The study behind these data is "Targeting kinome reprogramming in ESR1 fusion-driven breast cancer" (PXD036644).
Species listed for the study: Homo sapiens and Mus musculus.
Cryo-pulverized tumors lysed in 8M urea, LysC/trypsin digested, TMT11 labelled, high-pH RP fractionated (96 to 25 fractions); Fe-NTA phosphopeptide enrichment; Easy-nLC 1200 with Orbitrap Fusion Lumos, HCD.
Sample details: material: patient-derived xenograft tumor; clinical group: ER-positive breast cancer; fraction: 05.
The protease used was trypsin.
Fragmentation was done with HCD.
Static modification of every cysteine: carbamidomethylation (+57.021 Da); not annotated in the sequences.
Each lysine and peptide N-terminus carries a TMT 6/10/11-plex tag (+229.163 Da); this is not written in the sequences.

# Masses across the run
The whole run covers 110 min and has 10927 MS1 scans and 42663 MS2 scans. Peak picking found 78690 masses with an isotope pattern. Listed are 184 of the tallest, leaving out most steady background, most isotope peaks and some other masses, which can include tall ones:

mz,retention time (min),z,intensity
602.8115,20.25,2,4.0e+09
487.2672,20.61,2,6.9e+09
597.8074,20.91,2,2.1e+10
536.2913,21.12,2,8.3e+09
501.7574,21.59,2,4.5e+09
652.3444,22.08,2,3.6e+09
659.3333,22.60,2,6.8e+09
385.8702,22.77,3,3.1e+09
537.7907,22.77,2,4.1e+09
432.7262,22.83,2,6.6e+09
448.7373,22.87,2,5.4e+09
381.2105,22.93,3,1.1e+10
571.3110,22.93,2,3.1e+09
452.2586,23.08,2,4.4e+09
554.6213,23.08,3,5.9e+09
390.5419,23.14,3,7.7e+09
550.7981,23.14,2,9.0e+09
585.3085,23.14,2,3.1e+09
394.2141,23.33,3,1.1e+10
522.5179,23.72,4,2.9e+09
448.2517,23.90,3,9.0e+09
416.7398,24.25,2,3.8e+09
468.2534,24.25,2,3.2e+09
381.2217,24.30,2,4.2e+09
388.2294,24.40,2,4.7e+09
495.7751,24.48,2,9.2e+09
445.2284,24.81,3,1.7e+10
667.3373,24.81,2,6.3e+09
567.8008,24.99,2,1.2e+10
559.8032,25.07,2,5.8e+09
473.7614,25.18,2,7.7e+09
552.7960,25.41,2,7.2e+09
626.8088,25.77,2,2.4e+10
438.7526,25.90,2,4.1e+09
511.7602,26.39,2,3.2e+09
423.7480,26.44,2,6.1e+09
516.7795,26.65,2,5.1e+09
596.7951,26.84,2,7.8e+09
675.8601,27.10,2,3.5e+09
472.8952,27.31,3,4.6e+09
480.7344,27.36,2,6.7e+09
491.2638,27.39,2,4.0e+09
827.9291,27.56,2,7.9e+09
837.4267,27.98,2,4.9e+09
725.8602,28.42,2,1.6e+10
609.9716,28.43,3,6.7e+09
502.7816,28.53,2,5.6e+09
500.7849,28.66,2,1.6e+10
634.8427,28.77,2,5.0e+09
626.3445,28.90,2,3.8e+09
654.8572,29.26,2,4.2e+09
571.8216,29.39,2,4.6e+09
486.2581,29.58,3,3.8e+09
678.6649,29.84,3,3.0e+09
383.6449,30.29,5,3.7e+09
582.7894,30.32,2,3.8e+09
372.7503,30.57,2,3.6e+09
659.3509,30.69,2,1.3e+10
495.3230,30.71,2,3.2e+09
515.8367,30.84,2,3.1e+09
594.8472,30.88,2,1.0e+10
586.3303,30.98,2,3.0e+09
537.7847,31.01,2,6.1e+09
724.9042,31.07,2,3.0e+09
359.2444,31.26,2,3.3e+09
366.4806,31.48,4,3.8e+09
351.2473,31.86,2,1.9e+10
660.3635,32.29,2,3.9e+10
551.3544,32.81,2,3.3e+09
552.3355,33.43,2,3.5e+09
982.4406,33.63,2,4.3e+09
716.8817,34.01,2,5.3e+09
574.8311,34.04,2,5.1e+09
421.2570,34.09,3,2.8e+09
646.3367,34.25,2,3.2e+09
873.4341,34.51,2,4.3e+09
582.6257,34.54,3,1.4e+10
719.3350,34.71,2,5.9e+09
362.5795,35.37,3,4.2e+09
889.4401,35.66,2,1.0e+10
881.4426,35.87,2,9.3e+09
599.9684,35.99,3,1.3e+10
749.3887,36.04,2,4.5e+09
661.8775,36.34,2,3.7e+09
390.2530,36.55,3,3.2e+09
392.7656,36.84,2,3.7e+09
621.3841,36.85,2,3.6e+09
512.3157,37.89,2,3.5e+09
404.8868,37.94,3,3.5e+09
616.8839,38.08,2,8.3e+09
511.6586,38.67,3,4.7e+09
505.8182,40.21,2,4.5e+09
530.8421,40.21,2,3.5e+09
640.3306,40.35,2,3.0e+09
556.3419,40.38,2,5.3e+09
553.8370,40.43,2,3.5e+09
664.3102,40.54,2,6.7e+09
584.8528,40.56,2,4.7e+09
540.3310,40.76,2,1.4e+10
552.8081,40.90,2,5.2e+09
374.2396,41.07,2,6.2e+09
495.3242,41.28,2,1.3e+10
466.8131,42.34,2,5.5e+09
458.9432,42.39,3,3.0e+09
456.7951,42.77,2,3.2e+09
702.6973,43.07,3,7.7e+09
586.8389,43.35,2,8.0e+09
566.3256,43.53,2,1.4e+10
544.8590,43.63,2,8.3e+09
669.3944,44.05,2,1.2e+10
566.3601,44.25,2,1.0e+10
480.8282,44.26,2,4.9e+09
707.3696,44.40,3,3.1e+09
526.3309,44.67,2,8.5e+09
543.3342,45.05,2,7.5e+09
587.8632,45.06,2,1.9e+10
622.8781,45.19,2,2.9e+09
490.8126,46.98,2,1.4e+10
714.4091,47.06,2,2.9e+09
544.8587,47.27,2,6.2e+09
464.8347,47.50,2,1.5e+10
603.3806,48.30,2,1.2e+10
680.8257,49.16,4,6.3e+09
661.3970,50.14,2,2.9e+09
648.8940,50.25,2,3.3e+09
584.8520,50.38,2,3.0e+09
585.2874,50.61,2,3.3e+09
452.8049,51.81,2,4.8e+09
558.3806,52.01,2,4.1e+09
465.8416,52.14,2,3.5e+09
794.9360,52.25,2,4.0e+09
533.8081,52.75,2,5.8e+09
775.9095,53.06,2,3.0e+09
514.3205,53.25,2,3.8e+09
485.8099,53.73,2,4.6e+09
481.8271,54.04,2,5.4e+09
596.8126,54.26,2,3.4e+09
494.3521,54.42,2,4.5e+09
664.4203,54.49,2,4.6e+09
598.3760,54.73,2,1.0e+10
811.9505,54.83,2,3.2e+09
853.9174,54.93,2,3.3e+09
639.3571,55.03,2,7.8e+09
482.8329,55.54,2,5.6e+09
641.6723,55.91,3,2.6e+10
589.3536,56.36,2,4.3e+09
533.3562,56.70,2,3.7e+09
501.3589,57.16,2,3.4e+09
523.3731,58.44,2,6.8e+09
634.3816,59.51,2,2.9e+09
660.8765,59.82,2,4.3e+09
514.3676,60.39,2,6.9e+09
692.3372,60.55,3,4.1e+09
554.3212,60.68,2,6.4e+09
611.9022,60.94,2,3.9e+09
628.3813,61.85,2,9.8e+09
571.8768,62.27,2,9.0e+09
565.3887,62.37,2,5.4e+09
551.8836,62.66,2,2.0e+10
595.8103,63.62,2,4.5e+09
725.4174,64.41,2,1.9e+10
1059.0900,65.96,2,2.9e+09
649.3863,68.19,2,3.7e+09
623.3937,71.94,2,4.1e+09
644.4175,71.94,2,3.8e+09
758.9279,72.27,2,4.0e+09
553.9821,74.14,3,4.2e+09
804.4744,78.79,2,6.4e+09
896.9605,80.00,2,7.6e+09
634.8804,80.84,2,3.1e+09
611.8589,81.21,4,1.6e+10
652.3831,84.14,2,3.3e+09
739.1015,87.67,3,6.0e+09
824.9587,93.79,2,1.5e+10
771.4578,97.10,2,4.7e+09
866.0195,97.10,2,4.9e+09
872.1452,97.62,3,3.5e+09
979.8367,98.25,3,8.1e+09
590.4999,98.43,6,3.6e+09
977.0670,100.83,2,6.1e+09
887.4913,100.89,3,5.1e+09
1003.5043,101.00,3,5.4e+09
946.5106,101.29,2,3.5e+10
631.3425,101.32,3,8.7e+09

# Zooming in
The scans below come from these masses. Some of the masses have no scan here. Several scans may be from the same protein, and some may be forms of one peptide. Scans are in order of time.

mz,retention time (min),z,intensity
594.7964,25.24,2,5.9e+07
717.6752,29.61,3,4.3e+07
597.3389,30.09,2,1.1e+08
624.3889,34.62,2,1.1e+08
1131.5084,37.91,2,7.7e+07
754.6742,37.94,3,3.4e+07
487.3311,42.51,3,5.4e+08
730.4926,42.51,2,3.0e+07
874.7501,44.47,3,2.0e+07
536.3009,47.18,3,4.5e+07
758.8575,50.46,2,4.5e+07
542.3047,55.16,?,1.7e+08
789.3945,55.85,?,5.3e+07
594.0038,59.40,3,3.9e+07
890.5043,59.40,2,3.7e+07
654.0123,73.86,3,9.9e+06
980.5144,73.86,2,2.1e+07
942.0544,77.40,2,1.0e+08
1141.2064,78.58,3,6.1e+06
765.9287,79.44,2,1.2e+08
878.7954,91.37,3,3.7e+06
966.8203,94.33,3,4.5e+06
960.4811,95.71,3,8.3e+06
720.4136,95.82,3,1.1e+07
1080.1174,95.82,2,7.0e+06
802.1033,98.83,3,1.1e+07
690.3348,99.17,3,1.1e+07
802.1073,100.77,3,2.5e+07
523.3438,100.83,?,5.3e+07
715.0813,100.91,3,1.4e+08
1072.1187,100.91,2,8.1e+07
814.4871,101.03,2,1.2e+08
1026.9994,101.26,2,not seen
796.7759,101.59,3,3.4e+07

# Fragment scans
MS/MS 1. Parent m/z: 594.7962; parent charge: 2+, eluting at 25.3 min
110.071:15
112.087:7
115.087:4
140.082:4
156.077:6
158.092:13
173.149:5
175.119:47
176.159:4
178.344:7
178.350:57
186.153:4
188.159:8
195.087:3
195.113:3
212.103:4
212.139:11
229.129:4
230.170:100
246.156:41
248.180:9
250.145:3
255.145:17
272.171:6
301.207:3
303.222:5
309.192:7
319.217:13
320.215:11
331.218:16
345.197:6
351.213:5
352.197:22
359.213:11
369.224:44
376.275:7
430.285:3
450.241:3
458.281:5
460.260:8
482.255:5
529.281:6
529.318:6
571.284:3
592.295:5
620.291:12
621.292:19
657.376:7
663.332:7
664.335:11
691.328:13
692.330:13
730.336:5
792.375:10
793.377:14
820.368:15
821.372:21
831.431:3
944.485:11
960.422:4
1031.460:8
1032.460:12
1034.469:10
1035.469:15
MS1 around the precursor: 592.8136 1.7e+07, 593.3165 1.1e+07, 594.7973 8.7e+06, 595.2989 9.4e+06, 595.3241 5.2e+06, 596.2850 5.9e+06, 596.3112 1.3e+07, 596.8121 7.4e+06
Identified fragments:
y1 175.119
y2 272.171
y3 369.224
b1 331.218
b2 460.260
b3 620.291
b4 691.328
b5 820.368
y1-NH3 158.092
y2-NH3 255.145
y3-H2O 351.213
y3-NH3 352.197
a1 303.222
a3 592.295
a4 663.332
a5 792.375
imm(R-NH3) 112.087
intact tag 230.170
Assignment: TECAEPPR, high
From: Serine/threonine-protein phosphatase 5 (PPP5C, P53041)

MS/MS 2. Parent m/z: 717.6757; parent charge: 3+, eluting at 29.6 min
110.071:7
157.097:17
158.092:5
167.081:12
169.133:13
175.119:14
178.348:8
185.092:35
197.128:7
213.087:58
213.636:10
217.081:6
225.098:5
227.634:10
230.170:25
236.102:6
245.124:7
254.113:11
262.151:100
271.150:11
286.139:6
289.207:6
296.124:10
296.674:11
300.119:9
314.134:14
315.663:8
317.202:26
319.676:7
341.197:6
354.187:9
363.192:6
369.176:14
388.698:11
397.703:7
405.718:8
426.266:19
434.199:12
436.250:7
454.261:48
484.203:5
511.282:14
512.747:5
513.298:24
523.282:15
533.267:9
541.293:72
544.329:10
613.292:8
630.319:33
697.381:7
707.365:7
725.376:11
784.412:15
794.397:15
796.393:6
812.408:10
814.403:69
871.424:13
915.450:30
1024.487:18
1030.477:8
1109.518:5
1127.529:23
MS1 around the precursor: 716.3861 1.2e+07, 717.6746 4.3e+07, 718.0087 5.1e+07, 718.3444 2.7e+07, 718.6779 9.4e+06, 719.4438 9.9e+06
Identified fragments:
y1 175.119
y2 262.151
y4 434.199
y5 533.267
y6 630.319
y6++ 315.663
y8 814.403
y9 915.450
y10 1030.477
y11 1127.529
b1 317.202
b2 454.261
b2++ 227.634
b3 541.293
b3++ 271.150
b4++ 319.676
b5 725.376
b5++ 363.192
b6 812.408
b8 1024.487
b8++ 512.747
y1-NH3 158.092
y2-NH3 245.124
y6-NH3 613.292
y8-H2O 796.393
y11-H2O 1109.518
b2-H2O 436.250
b3-H2O 523.282
b5-H2O 707.365
b5-H2O++ 354.187
b6-H2O 794.397
b6-H2O++ 397.703
a1 289.207
a2 426.266
a3 513.298
a5 697.381
a6 784.412
internal VG 157.097
internal SP-H2O 167.081
internal PV-CO 169.133
internal SP 185.092
internal PV 197.128
internal PD 213.087
internal DT 217.081
internal HS 225.098
internal TPS 286.139
internal PDT-H2O 296.124
internal SPD 300.119
internal PDT 314.134
internal PSSP 369.176
internal PSSPD 484.203
imm(H) 110.071
intact tag 230.170
Assignment: SHSPSSPDPDTPSPVGDSR, high
From: Stromal interaction molecule 1 (STIM1, Q13586)

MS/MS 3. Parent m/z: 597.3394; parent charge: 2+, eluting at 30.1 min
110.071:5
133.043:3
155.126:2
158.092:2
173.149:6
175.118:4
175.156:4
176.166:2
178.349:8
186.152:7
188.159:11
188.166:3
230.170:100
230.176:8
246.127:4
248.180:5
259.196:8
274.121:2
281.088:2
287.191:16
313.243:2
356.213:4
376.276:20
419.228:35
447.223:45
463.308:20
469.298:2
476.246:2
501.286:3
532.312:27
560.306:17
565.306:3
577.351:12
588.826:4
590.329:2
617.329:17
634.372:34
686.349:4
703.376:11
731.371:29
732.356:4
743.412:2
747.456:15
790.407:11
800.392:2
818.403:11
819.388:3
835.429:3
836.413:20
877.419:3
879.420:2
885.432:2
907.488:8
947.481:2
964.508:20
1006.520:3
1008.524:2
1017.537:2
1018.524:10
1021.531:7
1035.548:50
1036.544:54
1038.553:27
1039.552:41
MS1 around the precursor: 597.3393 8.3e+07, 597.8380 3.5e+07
Identified fragments:
y1 376.276
y2 463.308
y3 577.351
y4 634.372
y5 747.456
y6 907.488
b1 287.191
b2 447.223
b3 560.306
b4 617.329
b5 731.371
b6 818.403
b6-H2O 800.392
a1 259.196
a2 419.228
a3 532.312
a5 703.376
a6 790.407
parent-NH3++ 588.826
internal CL-CO 246.127
internal CL 274.121
imm(C(cam)) 133.043
intact tag 230.170
Assignment: GCLGNSK, high
From: Guanine nucleotide-binding protein G(s) subunit alpha isoforms short (GNAS, P63092)

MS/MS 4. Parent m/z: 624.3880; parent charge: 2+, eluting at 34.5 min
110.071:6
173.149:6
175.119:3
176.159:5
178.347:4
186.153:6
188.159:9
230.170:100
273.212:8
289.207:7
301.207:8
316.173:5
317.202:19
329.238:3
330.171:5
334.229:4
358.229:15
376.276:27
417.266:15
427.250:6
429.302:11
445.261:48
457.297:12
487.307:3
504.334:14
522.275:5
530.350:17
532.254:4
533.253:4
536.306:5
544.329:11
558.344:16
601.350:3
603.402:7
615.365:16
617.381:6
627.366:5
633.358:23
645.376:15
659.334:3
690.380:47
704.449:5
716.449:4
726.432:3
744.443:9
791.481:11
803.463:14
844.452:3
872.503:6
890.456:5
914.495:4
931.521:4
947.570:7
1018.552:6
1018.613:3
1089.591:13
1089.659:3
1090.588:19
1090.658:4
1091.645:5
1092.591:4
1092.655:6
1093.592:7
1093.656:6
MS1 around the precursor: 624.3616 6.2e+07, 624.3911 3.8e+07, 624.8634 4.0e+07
Identified fragments:
y1 376.276
y2 504.334
y3 603.402
y4 704.449
y5 791.481
y7 947.570
b1 301.207
b2 358.229
b3 457.297
b4 544.329
b5 645.376
b6 744.443
b7 872.503
y2-NH3 487.307
b5-H2O 627.366
b6-H2O 726.432
a1 273.212
a3 429.302
a5 617.381
a6 716.449
intact tag 230.170
Assignment: AGVSTVQK, high
From: G patch domain-containing protein 4 (GPATCH4, Q5T3I0)

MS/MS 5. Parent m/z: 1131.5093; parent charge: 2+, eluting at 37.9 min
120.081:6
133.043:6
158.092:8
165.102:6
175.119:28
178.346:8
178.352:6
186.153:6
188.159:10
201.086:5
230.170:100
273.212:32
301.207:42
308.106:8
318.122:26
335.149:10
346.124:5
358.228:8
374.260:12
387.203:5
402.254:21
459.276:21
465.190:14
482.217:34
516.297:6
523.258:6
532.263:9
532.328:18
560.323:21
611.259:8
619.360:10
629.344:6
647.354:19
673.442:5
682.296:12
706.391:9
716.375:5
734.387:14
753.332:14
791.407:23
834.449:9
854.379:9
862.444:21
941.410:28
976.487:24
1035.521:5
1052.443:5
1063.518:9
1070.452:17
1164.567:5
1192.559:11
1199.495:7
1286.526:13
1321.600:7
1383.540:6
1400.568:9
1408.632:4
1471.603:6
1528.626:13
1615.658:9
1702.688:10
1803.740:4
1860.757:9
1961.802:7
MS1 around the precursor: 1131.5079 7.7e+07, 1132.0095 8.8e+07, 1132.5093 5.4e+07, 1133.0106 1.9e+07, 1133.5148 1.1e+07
Identified fragments:
y1 175.119
y2 335.149
y3 482.217
y4 611.259
y5 682.296
y6 753.332
y7 854.379
y8 941.410
y9 1070.452
y10 1199.495
y11 1286.526
y12 1400.568
y13 1471.603
y14 1528.626
y15 1615.658
y16 1702.688
y17 1803.740
y18 1860.757
y19 1961.802
b1 301.207
b2 402.254
b3 459.276
b4 560.323
b5 647.354
b6 734.387
b7 791.407
b8 862.444
b9 976.487
b10 1063.518
b11 1192.559
b12 1321.600
b13 1408.632
y1-NH3 158.092
y2-NH3 318.122
y3-NH3 465.190
y9-H2O 1052.443
y12-NH3 1383.540
b5-H2O 629.344
b6-H2O 716.375
a1 273.212
a2 374.260
a4 532.328
a5 619.360
a6 706.391
a8 834.449
a10 1035.521
a11 1164.567
internal AE 201.086
internal FC 308.106
internal SEE 346.124
imm(F) 120.081
imm(C(cam)) 133.043
intact tag 230.170
Assignment: ATGTSSGANSEESTAAEFCR, high
From: Stromal interaction molecule 1 (STIM1, Q13586)

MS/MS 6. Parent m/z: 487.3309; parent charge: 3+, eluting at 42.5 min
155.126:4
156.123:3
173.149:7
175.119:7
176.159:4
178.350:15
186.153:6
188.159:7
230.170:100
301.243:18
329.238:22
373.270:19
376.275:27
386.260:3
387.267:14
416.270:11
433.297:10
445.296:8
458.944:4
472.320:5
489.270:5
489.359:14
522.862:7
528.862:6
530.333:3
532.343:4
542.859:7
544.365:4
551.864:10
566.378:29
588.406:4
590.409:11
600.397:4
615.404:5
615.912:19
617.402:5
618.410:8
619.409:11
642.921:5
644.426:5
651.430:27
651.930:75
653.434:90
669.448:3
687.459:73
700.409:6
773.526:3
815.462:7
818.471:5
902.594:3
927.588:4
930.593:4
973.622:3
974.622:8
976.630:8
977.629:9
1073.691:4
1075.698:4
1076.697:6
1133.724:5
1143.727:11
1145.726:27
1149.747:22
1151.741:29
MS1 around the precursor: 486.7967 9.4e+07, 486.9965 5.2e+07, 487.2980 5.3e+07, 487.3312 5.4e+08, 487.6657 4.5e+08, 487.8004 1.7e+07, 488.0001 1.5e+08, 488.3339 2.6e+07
Identified fragments:
y1 376.275
y2 489.359
y3 590.409
y4 687.459
y5++ 522.862
y6++ 566.378
b1 329.238
b2 416.270
b3 773.526
b3++ 387.267
b6++ 542.859
y4-H2O 669.448
a1 301.243
intact tag 230.170
Assignment: VSKPTLK, high
From: Acetyl-CoA acetyltransferase, mitochondrial (ACAT1, P24752)

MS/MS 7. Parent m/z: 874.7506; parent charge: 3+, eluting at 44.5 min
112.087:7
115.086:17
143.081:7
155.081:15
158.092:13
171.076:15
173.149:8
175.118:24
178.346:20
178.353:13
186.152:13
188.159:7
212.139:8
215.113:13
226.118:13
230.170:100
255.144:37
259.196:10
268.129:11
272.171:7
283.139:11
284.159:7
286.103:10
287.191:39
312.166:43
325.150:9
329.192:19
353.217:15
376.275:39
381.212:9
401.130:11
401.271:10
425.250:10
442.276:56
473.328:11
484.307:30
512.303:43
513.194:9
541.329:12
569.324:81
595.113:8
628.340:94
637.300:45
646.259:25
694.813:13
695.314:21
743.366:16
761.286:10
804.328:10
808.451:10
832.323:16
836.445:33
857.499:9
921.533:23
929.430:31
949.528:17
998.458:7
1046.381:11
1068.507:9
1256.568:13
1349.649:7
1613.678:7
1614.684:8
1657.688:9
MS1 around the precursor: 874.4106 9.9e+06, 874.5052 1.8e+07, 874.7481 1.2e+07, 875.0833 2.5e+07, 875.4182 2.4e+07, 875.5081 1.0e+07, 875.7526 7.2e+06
Identified fragments:
y1 175.118
y2 272.171
y3 329.192
y4 442.276
y6 628.340
y7 743.366
y9 929.430
y12++ 637.300
y13++ 694.813
b1 287.191
b3 512.303
b4 569.324
b7 836.445
b8 949.528
b12 1349.649
y1-NH3 158.092
y2-NH3 255.144
y3-NH3 312.166
y4-NH3 425.250
y10-NH3 1068.507
y12-NH3 1256.568
a1 259.196
a3 484.307
a4 541.329
a7 808.451
a8 921.533
internal P(ox)G-CO 143.081
internal GP 155.081
internal P(ox)G 171.076
internal PQ 226.118
internal GPP(ox) 268.129
internal PQG 283.139
internal P(ox)GL 284.159
internal P(ox)GD 286.103
internal GPP(ox)G 325.150
internal PP(ox)GL 381.212
internal P(ox)GDD 401.130
imm(R-NH3) 112.087
intact tag 230.170
y13++ isotope 695.314
Assignment: GPQGPP(ox)GLP(ox)GDDGMRGEDGEIGPR, medium
From: Collagen alpha-1(XI) chain (Col11a1, Q61245, Mus musculus), if the peptide is right

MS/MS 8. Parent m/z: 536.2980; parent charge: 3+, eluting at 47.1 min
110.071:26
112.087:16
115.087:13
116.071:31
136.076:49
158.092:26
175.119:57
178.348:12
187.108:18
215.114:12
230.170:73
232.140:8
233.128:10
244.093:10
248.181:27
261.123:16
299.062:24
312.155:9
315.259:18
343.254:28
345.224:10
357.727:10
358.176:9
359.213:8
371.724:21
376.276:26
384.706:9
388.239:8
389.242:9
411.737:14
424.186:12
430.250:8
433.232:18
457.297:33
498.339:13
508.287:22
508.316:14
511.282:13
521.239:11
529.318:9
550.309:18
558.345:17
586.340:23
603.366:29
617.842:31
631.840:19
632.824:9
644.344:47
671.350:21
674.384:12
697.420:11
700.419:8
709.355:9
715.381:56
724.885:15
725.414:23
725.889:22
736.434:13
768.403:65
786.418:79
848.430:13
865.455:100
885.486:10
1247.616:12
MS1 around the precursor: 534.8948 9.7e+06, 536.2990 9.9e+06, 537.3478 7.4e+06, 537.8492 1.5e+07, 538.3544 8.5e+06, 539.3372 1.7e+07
Identified fragments:
y1 175.119
y2 232.140
y3 345.224
y4 508.287
y5 671.350
y6 768.403
y6++ 384.706
y7 865.455
y7++ 433.232
y8++ 511.282
y10++ 632.824
b1 343.254
b2 457.297
b3 586.340
b4++ 371.724
b7++ 550.309
b8++ 631.840
y1-NH3 158.092
y2-NH3 215.114
y7-NH3 848.430
y10-NH3 1247.616
b4-NH3 725.414
b5-NH3++ 411.737
a1 315.259
a3 558.345
internal PY-CO 233.128
internal NE 244.093
internal PY 261.123
internal PPY 358.176
internal PYY 424.186
internal PPYY 521.239
imm(R-NH3) 112.087
imm(Y) 136.076
intact tag 230.170
Assignment: INERPPYYLGR, high
From: tRNA-dihydrouridine(47) synthase [NAD(P)(+)]-like (DUS3L, Q96G46)

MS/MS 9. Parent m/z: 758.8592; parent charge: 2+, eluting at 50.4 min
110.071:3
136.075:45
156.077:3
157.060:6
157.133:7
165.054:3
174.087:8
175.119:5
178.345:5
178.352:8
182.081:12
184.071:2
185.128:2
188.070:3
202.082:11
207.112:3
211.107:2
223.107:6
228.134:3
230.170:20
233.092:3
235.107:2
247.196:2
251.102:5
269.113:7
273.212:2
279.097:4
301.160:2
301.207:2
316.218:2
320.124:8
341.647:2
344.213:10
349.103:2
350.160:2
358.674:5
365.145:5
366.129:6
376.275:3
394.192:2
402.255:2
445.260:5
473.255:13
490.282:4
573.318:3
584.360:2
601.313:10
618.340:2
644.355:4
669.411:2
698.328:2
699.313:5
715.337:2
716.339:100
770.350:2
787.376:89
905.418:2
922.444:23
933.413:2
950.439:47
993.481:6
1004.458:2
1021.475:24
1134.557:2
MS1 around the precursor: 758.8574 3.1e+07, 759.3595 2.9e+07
Identified fragments:
y1 182.081
y2 269.113
b1 344.213
b2 473.255
b3 601.313
b4 716.339
b5 787.376
b6 950.439
b7 1021.475
b8 1134.557
y2-H2O 251.102
y3-H2O 365.145
y3-NH3 366.129
b4-H2O 698.328
b4-NH3 699.313
b5-NH3 770.350
b6-NH3 933.413
b7-NH3 1004.458
a1 316.218
a2 445.260
a3 573.318
a6 922.444
a7 993.481
internal AI-CO 157.133
internal NS-CO 174.087
internal NS-H2O 184.071
internal AI 185.128
internal NS 202.082
internal AY-CO 207.112
internal IN 228.134
internal AY 235.107
imm(Y) 136.075
intact tag 230.170
Assignment: NEQDAYAINSY, high
From: Acetyl-CoA acetyltransferase, mitochondrial (ACAT1, P24752)

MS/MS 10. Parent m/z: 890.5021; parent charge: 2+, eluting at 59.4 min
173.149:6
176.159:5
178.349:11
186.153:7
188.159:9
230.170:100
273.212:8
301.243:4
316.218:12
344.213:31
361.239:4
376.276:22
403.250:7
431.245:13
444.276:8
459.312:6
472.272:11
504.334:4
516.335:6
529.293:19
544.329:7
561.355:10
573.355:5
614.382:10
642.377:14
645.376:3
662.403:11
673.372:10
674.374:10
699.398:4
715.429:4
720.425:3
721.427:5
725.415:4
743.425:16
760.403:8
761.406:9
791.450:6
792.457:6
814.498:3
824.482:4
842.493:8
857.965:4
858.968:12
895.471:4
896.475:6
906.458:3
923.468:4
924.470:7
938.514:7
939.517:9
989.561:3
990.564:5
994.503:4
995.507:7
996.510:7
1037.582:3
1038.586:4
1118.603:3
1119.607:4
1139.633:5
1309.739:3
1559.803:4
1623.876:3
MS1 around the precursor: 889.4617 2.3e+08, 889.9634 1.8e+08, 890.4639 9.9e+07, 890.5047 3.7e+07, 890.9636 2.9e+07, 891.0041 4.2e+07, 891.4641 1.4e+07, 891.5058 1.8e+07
Identified fragments:
y1 376.276
y2 504.334
y3 561.355
y4 662.403
y5 791.450
y6 938.514
y7 1037.582
b1 344.213
b2 472.272
b3 529.293
b4 642.377
b5 743.425
b6 842.493
b7 989.561
b8 1118.603
y3-NH3 544.329
y4-NH3 645.376
b5-H2O 725.415
b6-H2O 824.482
a1 316.218
a2 444.276
a4 614.382
a5 715.429
a6 814.498
intact tag 230.170
y7 isotope 1038.586
b8 isotope 1119.607
Assignment: NQGLTVFETGQK, high
From: Pre-mRNA-processing factor 17 (CDC40, O60508)
Likely interfering peptide: NSLESYAFNM(ox)K/2 at m/z 889.46, with b2 431.245, b4 673.372, b5 760.403, b6 923.468, b7 994.503

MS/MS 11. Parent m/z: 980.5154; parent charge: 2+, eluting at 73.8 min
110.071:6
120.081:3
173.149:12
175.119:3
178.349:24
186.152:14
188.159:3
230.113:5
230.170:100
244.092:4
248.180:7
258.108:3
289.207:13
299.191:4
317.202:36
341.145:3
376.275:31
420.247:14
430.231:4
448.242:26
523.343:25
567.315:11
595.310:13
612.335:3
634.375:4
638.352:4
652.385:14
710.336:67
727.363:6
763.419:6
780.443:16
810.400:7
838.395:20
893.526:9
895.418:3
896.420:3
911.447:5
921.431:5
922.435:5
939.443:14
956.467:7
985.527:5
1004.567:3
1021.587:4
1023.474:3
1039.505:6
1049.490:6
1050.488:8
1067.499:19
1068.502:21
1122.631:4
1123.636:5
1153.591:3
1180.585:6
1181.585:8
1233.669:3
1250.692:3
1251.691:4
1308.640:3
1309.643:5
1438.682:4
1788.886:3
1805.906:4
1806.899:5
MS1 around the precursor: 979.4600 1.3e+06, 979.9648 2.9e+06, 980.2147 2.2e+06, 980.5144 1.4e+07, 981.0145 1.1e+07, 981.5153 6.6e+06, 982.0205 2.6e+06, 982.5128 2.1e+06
Identified fragments:
y1 376.275
y2 523.343
y3 652.385
y4 780.443
y5 893.526
y6 1021.587
y7 1122.631
y8 1250.692
b1 317.202
b2 448.242
b3 595.310
b4 710.336
b5 838.395
b6 939.443
b7 1067.499
b8 1180.585
b9 1308.640
y3-H2O 634.375
y4-NH3 763.419
y6-NH3 1004.567
y8-NH3 1233.669
b2-H2O 430.231
b6-H2O 921.431
b7-H2O 1049.490
a1 289.207
a2 420.247
a3 567.315
a5 810.400
a6 911.447
a7 1039.505
internal QT 230.113
internal DQ 244.092
internal QE 258.108
imm(F) 120.081
intact tag 230.170
b6-H2O isotope 922.435
b7-H2O isotope 1050.488
b7 isotope 1068.502
y7 isotope 1123.636
b8 isotope 1181.585
y8 isotope 1251.691
Assignment: SMFDQTQIQEFK, high
From: Myosin regulatory light chain 11 (Myl11, P97457, Mus musculus)

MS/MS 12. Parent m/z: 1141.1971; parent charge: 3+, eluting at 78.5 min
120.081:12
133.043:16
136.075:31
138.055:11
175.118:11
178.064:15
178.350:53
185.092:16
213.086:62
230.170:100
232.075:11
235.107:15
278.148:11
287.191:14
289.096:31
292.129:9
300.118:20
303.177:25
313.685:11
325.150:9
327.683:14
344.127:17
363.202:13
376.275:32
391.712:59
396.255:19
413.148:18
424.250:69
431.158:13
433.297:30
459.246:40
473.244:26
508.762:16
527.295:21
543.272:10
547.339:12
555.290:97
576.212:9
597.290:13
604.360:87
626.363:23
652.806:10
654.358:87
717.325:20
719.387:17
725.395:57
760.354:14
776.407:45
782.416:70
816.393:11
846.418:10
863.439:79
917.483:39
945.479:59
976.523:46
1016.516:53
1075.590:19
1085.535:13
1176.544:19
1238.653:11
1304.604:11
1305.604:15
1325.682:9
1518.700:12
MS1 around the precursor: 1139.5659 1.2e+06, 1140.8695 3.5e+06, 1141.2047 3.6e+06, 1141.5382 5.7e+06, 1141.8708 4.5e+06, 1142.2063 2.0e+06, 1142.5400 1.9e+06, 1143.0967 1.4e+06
Identified fragments:
y1 376.275
y2 433.297
y3 547.339
y4 604.360
y5 719.387
y6 776.407
y7 863.439
y8 976.523
y9 1075.590
y10 1238.653
y11 1325.682
b1 287.191
b2 424.250
b3 555.290
b3++ 278.148
b4 654.358
b4++ 327.683
b5 725.395
b5++ 363.202
b6 782.416
b6++ 391.712
b7 945.479
b7++ 473.244
b8 1016.516
b8++ 508.762
b9 1176.544
b10 1304.604
b10++ 652.806
b12 1518.700
y7-NH3 846.418
a2 396.255
a3 527.295
a4 626.363
a7 917.483
internal SP 185.092
internal PD 213.086
internal AC 232.075
internal YA 235.107
internal CQ 289.096
internal AGY 292.129
internal SPD 300.118
internal PDM 344.127
internal SPDM 431.158
imm(F) 120.081
imm(C(cam)) 133.043
imm(Y) 136.075
intact tag 230.170
b10 isotope 1305.604
Assignment: GHMVAGYACQVDFSPDMSYVISGDGNGK as its M+1 isotope, medium; GHMVAGYACQ(deam)VDFSPDMSYVISGDGNGK, very low
From: Pre-mRNA-processing factor 17 (CDC40, O60508)

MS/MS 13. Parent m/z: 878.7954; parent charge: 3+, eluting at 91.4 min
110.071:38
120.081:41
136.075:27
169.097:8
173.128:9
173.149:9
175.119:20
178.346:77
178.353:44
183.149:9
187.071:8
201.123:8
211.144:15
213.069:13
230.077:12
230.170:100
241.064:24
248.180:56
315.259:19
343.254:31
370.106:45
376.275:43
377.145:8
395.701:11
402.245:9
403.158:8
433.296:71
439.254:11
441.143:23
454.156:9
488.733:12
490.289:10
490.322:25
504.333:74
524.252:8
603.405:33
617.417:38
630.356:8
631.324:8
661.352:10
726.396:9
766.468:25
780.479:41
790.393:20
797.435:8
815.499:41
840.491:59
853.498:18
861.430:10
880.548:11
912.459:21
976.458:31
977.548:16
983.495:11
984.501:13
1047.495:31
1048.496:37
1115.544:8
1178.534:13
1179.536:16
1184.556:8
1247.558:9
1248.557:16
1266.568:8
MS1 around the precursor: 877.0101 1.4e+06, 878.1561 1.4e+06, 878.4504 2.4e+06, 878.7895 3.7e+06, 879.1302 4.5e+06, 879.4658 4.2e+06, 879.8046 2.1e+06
Identified fragments:
y1 175.119
y3 402.245
y5 630.356
y7 840.491
y8 977.548
b1 343.254
b2 490.322
b3 603.405
b4 766.468
b5 853.498
a1 315.259
internal FND 377.145
internal PLVE 439.254
imm(H) 110.071
imm(F) 120.081
imm(Y) 136.075
intact tag 230.170
Assignment: LFLYSFNDNNSIHPLVEVQR, high
From: Diphthine methyltransferase (DPH7, Q9BTV6)

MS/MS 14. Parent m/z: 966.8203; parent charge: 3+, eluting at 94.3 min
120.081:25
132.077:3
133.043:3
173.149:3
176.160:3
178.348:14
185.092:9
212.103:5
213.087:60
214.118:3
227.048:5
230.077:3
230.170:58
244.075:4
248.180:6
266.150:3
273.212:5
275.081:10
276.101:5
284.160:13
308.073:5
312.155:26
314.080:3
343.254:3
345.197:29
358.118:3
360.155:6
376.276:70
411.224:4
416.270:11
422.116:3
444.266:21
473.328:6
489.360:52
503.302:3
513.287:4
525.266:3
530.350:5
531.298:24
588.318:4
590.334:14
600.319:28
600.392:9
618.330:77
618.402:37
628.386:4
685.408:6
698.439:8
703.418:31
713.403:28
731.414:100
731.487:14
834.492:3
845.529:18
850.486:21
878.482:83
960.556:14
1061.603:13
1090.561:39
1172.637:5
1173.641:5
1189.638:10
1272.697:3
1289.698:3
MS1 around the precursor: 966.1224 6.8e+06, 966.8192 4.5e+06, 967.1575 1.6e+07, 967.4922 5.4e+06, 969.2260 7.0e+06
Identified fragments:
y1 376.276
y2 489.360
y3 618.402
y4 731.487
y5 845.529
y6 960.556
y7 1061.603
b1 345.197
b2 444.266
b3 531.298
b4 618.330
b5 731.414
b6 878.482
b8 1090.561
b9 1189.638
y3-H2O 600.392
y8-NH3 1172.637
y9-CH4SO 1272.697
b3-H2O 513.287
b4-H2O 600.319
b5-H2O 713.403
a2 416.270
a3 503.302
a4 590.334
a5 703.418
a6 850.486
internal PD-CO 185.092
internal PD 213.087
internal VN 214.118
internal DN 230.077
internal NC 275.081
internal M(ox)Q 276.101
internal CM(ox) 308.073
internal PDV 312.155
internal FPD 360.155
internal PDVV 411.224
internal NCM(ox) 422.116
internal PDVVN 525.266
imm(F) 120.081
imm(C(cam)) 133.043
intact tag 230.170
y8-NH3 isotope 1173.641
Assignment: DVSSLFPDVVNCM(ox)QTDNLELK, high
From: AP-2 complex subunit beta (AP2B1, P63010)

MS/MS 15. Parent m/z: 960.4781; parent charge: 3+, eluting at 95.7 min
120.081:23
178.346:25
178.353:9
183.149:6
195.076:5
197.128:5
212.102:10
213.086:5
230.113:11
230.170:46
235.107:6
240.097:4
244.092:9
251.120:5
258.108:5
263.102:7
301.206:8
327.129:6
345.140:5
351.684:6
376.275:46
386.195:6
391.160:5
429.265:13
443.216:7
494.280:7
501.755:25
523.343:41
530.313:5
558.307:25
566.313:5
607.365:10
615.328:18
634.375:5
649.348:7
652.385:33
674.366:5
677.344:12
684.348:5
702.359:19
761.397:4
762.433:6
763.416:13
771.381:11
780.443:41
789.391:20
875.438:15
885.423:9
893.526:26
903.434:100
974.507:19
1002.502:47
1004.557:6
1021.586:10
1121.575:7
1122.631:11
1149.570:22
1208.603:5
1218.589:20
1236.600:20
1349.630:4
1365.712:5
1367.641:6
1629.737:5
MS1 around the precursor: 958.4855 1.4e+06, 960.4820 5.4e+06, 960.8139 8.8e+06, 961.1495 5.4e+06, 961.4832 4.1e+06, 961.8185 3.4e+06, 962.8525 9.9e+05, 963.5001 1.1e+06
Relative to scan 11, the neutral mass is about 919.40 Da heavier. Recurring here: that scan's y1, y2, y3, y4, y5, y6 and y7. Moved by the same mass: scan 11's b1 to 1236.600 (b11 here), b2 to 1367.641 (b12 here), b4 to 1629.737 (b14 here).
Identified fragments:
y1 376.275
y2 523.343
y3 652.385
y4 780.443
y5 893.526
y6 1021.586
y7 1122.631
y9 1365.712
b1 301.206
b3 429.265
b4 558.307
b5 615.328
b6 702.359
b7 789.391
b8 903.434
b9 1002.502
b10 1149.570
b11 1236.600
b12 1367.641
b14 1629.737
y3-H2O 634.375
y4-H2O 762.433
y4-NH3 763.416
y6-NH3 1004.557
b6-H2O 684.348
b7-H2O 771.381
b8-H2O 885.423
b11-H2O 1218.589
b12-H2O 1349.630
a4 530.313
a6 674.366
a7 761.397
a8 875.438
a9 974.507
a10 1121.575
a11 1208.603
internal QT-H2O 212.102
internal QT 230.113
internal FS 235.107
internal QE-H2O 240.097
internal DQ 244.092
internal QE 258.108
internal FD 263.102
internal DQT-H2O 327.129
internal DQT 345.140
internal FDQ 391.160
imm(F) 120.081
intact tag 230.170
Assignment: AGAEGSSNVFSMFDQTQIQEFK, high
From: Myosin regulatory light chain 11 (Myl11, P97457, Mus musculus)

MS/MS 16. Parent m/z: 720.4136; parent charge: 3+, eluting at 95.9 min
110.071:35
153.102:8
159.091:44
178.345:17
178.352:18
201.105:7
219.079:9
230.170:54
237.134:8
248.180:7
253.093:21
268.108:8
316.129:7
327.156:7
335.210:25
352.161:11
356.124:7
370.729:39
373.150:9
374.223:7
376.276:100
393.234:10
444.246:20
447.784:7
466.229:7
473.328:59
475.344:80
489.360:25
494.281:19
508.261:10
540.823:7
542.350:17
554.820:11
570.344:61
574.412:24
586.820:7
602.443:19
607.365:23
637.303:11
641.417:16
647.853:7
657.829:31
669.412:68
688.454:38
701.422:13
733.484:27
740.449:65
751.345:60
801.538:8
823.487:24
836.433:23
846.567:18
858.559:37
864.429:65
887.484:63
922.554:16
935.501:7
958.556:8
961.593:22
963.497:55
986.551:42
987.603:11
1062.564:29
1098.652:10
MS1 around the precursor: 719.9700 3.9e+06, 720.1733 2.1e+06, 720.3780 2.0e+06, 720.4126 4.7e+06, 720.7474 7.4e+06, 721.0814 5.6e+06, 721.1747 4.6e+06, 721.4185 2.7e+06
Identified fragments:
y1 376.276
y2 475.344
y3 574.412
y4 688.454
y5 801.538
y6 858.559
y7 987.603
b2 374.223
b4 570.344
b5 669.412
b6 740.449
b7 887.484
b8 986.551
b7-CH4SO 823.487
b8-CH4SO 922.554
a4 542.350
a5 641.417
a8 958.556
internal WEG 373.150
imm(W) 159.091
intact tag 230.170
Assignment: SGPVVAM(ox)VWEGLNVVK, high
From: Putative nucleoside diphosphate kinase (NME2P1, O60361) (or a close relative)

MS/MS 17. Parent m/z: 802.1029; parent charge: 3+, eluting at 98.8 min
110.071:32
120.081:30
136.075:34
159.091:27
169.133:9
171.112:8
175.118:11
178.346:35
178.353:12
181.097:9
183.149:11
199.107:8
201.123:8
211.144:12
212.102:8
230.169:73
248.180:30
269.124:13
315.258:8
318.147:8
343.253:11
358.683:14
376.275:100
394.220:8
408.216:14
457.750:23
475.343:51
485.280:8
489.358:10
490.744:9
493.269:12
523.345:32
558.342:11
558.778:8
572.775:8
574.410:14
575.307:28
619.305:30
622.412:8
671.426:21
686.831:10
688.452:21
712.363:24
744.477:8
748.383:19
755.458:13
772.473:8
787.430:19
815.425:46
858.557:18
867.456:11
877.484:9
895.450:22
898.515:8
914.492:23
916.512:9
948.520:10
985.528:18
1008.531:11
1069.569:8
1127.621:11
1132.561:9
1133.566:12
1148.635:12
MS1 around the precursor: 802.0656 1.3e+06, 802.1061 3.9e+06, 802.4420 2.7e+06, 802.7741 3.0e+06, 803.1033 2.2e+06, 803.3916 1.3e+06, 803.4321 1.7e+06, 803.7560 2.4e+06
Compared with scan 16, this peptide measures about 245.07 Da heavier. Shared peaks include scan 16's y1, y2, y3, y4 and y6. Moved by the same mass: that scan's b2 to 619.305 (b4 here), b4 to 815.425 (b6 here), b5 to 914.492 (b7 here), b6 to 985.528 (b8 here), b7 to 1132.561 (b9 here).
Identified fragments:
y1 376.275
y2 475.343
y3 574.410
y4 688.452
y6 858.557
b4 619.305
b6 815.425
b7 914.492
b8 985.528
b9 1132.561
y4-NH3 671.426
a6 787.430
internal VAM(ox) 318.147
imm(W) 159.091
intact tag 230.169
b9 isotope 1133.566
Assignment: MNSGPVVAM(ox)VWEGLNVVK, fairly high
From: Putative nucleoside diphosphate kinase (NME2P1, O60361) (or a close relative)

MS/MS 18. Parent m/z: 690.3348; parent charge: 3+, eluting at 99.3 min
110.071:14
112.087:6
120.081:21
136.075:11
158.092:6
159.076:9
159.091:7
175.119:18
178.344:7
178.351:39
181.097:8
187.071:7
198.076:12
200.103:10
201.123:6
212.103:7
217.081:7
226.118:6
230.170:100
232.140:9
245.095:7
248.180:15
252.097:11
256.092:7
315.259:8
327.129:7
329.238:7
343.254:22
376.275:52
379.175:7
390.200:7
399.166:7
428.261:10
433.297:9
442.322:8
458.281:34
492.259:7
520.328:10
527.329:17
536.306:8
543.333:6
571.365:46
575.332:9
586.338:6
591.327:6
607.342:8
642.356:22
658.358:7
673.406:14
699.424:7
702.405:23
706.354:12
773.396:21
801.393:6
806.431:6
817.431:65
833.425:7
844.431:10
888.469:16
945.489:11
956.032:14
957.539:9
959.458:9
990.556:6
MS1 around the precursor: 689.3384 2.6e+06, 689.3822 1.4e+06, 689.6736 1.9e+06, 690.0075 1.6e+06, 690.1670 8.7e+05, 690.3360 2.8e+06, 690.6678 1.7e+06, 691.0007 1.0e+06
Identified fragments:
y1 175.119
y2 232.140
y3 379.175
y4 492.259
y5 591.327
y6 706.354
b1 343.254
b2 458.281
b3 571.365
b4 702.405
b5 817.431
b6 888.469
b7 945.489
y1-NH3 158.092
y4-CH4SO 428.261
y5-CH4SO 527.329
y6-CH4SO 642.356
y7-CH4SO 773.396
y8-CH4SO 844.431
y9-CH4SO 959.458
a1 315.259
imm(R-NH3) 112.087
intact tag 230.170
Assignment: LDLMDAGTDAMDVLM(ox)GR, high
From: Dynamin-1-like protein (DNM1L, O00429)

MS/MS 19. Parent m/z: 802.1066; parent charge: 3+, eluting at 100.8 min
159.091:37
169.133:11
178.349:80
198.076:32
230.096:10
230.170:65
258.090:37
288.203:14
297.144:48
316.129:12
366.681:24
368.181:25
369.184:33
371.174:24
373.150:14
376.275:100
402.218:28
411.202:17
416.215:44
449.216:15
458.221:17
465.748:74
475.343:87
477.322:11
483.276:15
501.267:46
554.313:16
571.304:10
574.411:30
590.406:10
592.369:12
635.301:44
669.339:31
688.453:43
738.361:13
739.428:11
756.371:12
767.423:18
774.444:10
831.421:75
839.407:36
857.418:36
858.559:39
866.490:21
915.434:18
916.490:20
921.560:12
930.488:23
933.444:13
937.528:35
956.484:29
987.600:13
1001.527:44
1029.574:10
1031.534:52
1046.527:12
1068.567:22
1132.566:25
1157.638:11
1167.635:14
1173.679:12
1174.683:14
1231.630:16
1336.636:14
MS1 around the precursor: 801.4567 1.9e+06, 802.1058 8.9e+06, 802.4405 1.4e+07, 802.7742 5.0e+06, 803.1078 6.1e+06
Same precursor as scan 17, but 2 min later. A modification may sit on another residue here, which would move the fragments between the two sites. Recurring here: that scan's b9, y1, y2, y3, y4 and y6.
Identified fragments:
y1 376.275
y2 475.343
y3 574.411
y4 688.453
y6 858.559
y7 987.600
y8 1173.679
b4 635.301
b6 831.421
b7 930.488
b8 1001.527
b9 1132.566
b10 1231.630
b4-CH4SO 571.304
b6-CH4SO 767.423
b7-CH4SO 866.490
b8-CH4SO 937.528
b9-CH4SO 1068.567
b10-CH4SO 1167.635
internal WEG 373.150
imm(W) 159.091
intact tag 230.170
y8 isotope 1174.683
Assignment: M(ox)NSGPVVAMVWEGLNVVK, high
From: Putative nucleoside diphosphate kinase (NME2P1, O60361) (or a close relative)

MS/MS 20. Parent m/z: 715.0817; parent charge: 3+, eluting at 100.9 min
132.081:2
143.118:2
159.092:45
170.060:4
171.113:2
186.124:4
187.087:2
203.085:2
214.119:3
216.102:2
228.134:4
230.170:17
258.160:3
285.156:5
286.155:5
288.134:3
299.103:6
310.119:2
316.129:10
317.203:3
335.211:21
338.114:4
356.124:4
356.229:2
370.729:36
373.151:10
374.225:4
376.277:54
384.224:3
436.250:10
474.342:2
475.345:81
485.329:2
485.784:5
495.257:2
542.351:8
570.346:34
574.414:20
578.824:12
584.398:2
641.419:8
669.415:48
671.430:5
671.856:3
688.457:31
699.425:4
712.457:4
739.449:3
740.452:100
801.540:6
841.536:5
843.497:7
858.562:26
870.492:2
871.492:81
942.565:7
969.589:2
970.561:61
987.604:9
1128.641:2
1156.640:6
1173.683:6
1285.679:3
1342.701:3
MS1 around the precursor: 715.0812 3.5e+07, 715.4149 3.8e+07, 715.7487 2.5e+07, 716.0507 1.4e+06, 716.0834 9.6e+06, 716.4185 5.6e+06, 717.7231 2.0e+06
Relative to scan 16, this peptide measures about 16.00 Da lighter. Recurring here: that scan's b6, y1, y2, y3, y4, y5, y6 and y7. Shifted by that mass: that scan's b7 to 871.492, b8 to 970.561.
Identified fragments:
y1 376.277
y2 475.345
y3 574.414
y4 688.457
y5 801.540
y6 858.562
y7 987.604
y8 1173.683
b1 317.203
b2 374.225
b4 570.346
b5 669.415
b6 740.452
b7 871.492
b8 970.561
b9 1156.640
b10 1285.679
b11 1342.701
y4-NH3 671.430
y6-NH3 841.536
y7-H2O 969.589
a4 542.351
a5 641.419
a6 712.457
a7 843.497
a8 942.565
a9 1128.641
internal VA-CO 143.118
internal VA 171.113
internal NV-CO 186.124
internal AM 203.085
internal NV 214.119
internal LN 228.134
internal VW-CO 258.160
internal GLN 285.156
internal VW 286.155
internal WE-CO 288.134
internal WE 316.129
internal WEG 373.151
internal GLNV 384.224
imm(W) 159.092
intact tag 230.170
Assignment: SGPVVAMVWEGLNVVK, high
From: Putative nucleoside diphosphate kinase (NME2P1, O60361) (or a close relative)

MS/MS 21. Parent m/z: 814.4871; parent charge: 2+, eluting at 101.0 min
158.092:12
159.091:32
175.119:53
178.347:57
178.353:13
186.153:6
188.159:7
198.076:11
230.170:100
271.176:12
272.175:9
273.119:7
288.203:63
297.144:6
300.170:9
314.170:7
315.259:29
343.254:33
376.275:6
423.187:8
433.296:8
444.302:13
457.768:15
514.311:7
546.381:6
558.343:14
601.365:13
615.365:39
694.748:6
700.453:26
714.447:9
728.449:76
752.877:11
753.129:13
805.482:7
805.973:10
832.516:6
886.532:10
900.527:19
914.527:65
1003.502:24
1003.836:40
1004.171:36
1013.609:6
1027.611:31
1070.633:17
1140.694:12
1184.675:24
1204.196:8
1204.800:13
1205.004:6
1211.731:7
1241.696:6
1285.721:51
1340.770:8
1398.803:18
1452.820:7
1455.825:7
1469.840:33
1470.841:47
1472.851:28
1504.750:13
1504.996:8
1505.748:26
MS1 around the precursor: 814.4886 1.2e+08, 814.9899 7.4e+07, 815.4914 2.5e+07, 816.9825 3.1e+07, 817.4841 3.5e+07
Identified fragments:
y1 175.119
y2 288.203
y5 601.365
y6 714.447
y7 900.527
y8 1013.609
y9 1070.633
y10 1184.675
y11 1285.721
b1 343.254
b2 444.302
b3 558.343
b4 615.365
b5 728.449
b6 914.527
b7 1027.611
b8 1140.694
b9 1211.731
b10 1340.770
y1-NH3 158.092
y2-NH3 271.176
a1 315.259
a5 700.453
a6 886.532
parent-H2O++ 805.482
parent-NH3++ 805.973
internal IW-CO 272.175
internal TNG 273.119
internal IW 300.170
internal LAE 314.170
imm(W) 159.091
intact tag 230.170
Assignment: LTNGIWILAELR, high
From: AP-2 complex subunit beta (AP2B1, P63010)

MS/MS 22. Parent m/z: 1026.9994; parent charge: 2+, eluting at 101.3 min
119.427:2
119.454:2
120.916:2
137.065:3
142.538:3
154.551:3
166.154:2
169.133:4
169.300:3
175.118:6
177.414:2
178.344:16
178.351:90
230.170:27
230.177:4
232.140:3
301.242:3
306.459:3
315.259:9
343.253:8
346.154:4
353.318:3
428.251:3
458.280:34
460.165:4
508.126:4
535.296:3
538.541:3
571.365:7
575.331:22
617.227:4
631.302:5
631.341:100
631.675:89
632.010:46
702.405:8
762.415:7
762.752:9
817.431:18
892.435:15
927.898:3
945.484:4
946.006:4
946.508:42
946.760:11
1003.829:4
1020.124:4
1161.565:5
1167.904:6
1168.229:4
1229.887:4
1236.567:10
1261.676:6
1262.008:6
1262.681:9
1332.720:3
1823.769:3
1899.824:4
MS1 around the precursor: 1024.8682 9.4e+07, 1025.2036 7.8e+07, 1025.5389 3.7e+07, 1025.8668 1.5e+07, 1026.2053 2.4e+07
Against scan 18, the neutral mass is about 16.00 Da lighter. Shared peaks include scan 18's b1, b2, b3, b4, b5, b7, y1 and y2. Moved by the same mass: that scan's y5 to 575.331.
Identified fragments:
y1 175.118
y2 232.140
y5 575.331
y8 892.435
y12 1236.567
b1 343.253
b2 458.280
b3 571.365
b4 702.405
b5 817.431
b7 945.484
b9 1161.565
y3-NH3 346.154
a1 315.259
intact tag 230.170
Assignment: LDLMDAGTDAMDVLMGR, high
From: Dynamin-1-like protein (DNM1L, O00429)

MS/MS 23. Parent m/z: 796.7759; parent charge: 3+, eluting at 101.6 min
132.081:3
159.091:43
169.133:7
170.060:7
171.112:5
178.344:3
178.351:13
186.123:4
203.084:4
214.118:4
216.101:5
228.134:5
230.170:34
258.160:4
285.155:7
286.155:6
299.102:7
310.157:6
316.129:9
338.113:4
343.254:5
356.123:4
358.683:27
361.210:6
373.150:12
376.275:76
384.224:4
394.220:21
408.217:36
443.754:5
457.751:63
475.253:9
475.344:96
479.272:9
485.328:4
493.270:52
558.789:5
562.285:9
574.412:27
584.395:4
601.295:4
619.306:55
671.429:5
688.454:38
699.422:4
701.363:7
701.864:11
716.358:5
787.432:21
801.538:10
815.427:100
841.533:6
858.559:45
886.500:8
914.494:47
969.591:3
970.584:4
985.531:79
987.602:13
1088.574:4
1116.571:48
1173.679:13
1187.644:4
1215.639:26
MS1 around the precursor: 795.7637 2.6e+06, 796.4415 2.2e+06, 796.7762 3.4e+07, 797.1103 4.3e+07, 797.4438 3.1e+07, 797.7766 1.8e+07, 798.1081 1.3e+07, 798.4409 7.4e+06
Relative to scan 17, the neutral mass is about 15.98 Da lighter. Shared peaks include that scan's b6, b7, b8, y1, y2, y3, y4 and y6. Shifted by that mass: that scan's b9 to 1116.571.
Identified fragments:
y1 376.275
y2 475.344
y3 574.412
y4 688.454
y5 801.538
y6 858.559
y7 987.602
y8 1173.679
b1 361.210
b2 475.253
b3 562.285
b4 619.306
b5 716.358
b6 815.427
b7 914.494
b8 985.531
b9 1116.571
b10 1215.639
y4-NH3 671.429
y6-NH3 841.533
y7-H2O 969.591
y7-NH3 970.584
b4-H2O 601.295
a6 787.432
a7 886.500
a9 1088.574
a10 1187.644
internal VA 171.112
internal NV-CO 186.123
internal AM 203.084
internal NV 214.118
internal LN 228.134
internal VW-CO 258.160
internal GLN 285.155
internal VW 286.155
internal WE 316.129
internal WEG 373.150
internal GLNV 384.224
imm(W) 159.091
intact tag 230.170
Assignment: MNSGPVVAMVWEGLNVVK, high
From: Putative nucleoside diphosphate kinase (NME2P1, O60361) (or a close relative)

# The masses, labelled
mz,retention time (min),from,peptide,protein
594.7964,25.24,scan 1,TECAEPPR,PPP5C
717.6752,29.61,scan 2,SHSPSSPDPDTPSPVGDSR,STIM1
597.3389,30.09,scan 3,GCLGNSK,GNAS
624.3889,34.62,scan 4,AGVSTVQK,GPATCH4
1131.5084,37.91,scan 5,ATGTSSGANSEESTAAEFCR,STIM1
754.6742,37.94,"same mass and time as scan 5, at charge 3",ATGTSSGANSEESTAAEFCR,STIM1
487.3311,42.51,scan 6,VSKPTLK,ACAT1
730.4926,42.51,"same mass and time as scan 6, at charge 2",VSKPTLK,ACAT1
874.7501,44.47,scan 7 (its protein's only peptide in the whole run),GPQGPP(ox)GLP(ox)GDDGMRGEDGEIGPR (uncertain),"Col11a1, if the peptide is right (rests on one peptide)"
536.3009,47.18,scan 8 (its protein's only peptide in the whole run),INERPPYYLGR,DUS3L (rests on one peptide)
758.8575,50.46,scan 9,NEQDAYAINSY,ACAT1
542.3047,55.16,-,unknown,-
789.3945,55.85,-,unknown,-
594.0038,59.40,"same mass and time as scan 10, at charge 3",NQGLTVFETGQK,CDC40
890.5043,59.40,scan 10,NQGLTVFETGQK,CDC40
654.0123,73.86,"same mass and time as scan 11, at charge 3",SMFDQTQIQEFK,Myl11
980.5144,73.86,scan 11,SMFDQTQIQEFK,Myl11
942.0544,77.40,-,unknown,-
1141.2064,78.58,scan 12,GHMVAGYACQVDFSPDMSYVISGDGNGK as its M+1 isotope (uncertain),CDC40
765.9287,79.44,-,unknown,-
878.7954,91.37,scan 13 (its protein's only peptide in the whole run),LFLYSFNDNNSIHPLVEVQR,DPH7 (rests on one peptide)
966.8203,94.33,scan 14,DVSSLFPDVVNCM(ox)QTDNLELK,AP2B1
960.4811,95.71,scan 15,AGAEGSSNVFSMFDQTQIQEFK,Myl11
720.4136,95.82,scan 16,SGPVVAM(ox)VWEGLNVVK,NME2P1 (or a close relative)
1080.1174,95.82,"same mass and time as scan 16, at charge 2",SGPVVAM(ox)VWEGLNVVK,NME2P1 (or a close relative)
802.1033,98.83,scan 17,MNSGPVVAM(ox)VWEGLNVVK,NME2P1 (or a close relative)
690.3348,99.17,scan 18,LDLMDAGTDAMDVLM(ox)GR,DNM1L
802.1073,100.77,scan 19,M(ox)NSGPVVAMVWEGLNVVK,NME2P1 (or a close relative)
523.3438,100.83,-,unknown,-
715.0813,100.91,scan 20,SGPVVAMVWEGLNVVK,NME2P1 (or a close relative)
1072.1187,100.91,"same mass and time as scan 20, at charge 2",SGPVVAMVWEGLNVVK,NME2P1 (or a close relative)
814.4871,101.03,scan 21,LTNGIWILAELR,AP2B1
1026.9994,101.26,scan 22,LDLMDAGTDAMDVLMGR,DNM1L
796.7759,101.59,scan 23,MNSGPVVAMVWEGLNVVK,NME2P1 (or a close relative)

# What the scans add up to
- Scans 2 and 5: 2 peptides of Stromal interaction molecule 1 (STIM1, Q13586). These scans cover residues 31-50 and 616-634 of its 685 residues.
- Scans 6 and 9: 2 peptides of Acetyl-CoA acetyltransferase, mitochondrial (ACAT1, P24752). These scans cover residues 34-40 and 209-219 of its 427 residues.
- Scans 10 and 12: 2 peptides of Pre-mRNA-processing factor 17 (CDC40, O60508). These scans cover residues 162-173 and 504-531 of its 579 residues.
- Scans 11 and 15: 2 peptides of Myosin regulatory light chain 11 (Myl11, P97457, Mus musculus). These scans cover residues 10-31 of its 169 residues.
- Scans 14 and 21: 2 peptides of AP-2 complex subunit beta (AP2B1, P63010). These scans cover residues 46-66 and 893-904 of its 937 residues.
- Scans 16, 17, 19, 20 and 23: 2 peptides of Putative nucleoside diphosphate kinase (NME2P1, O60361). These scans cover residues 53-70 of its 137 residues. Each could also come from a close relative.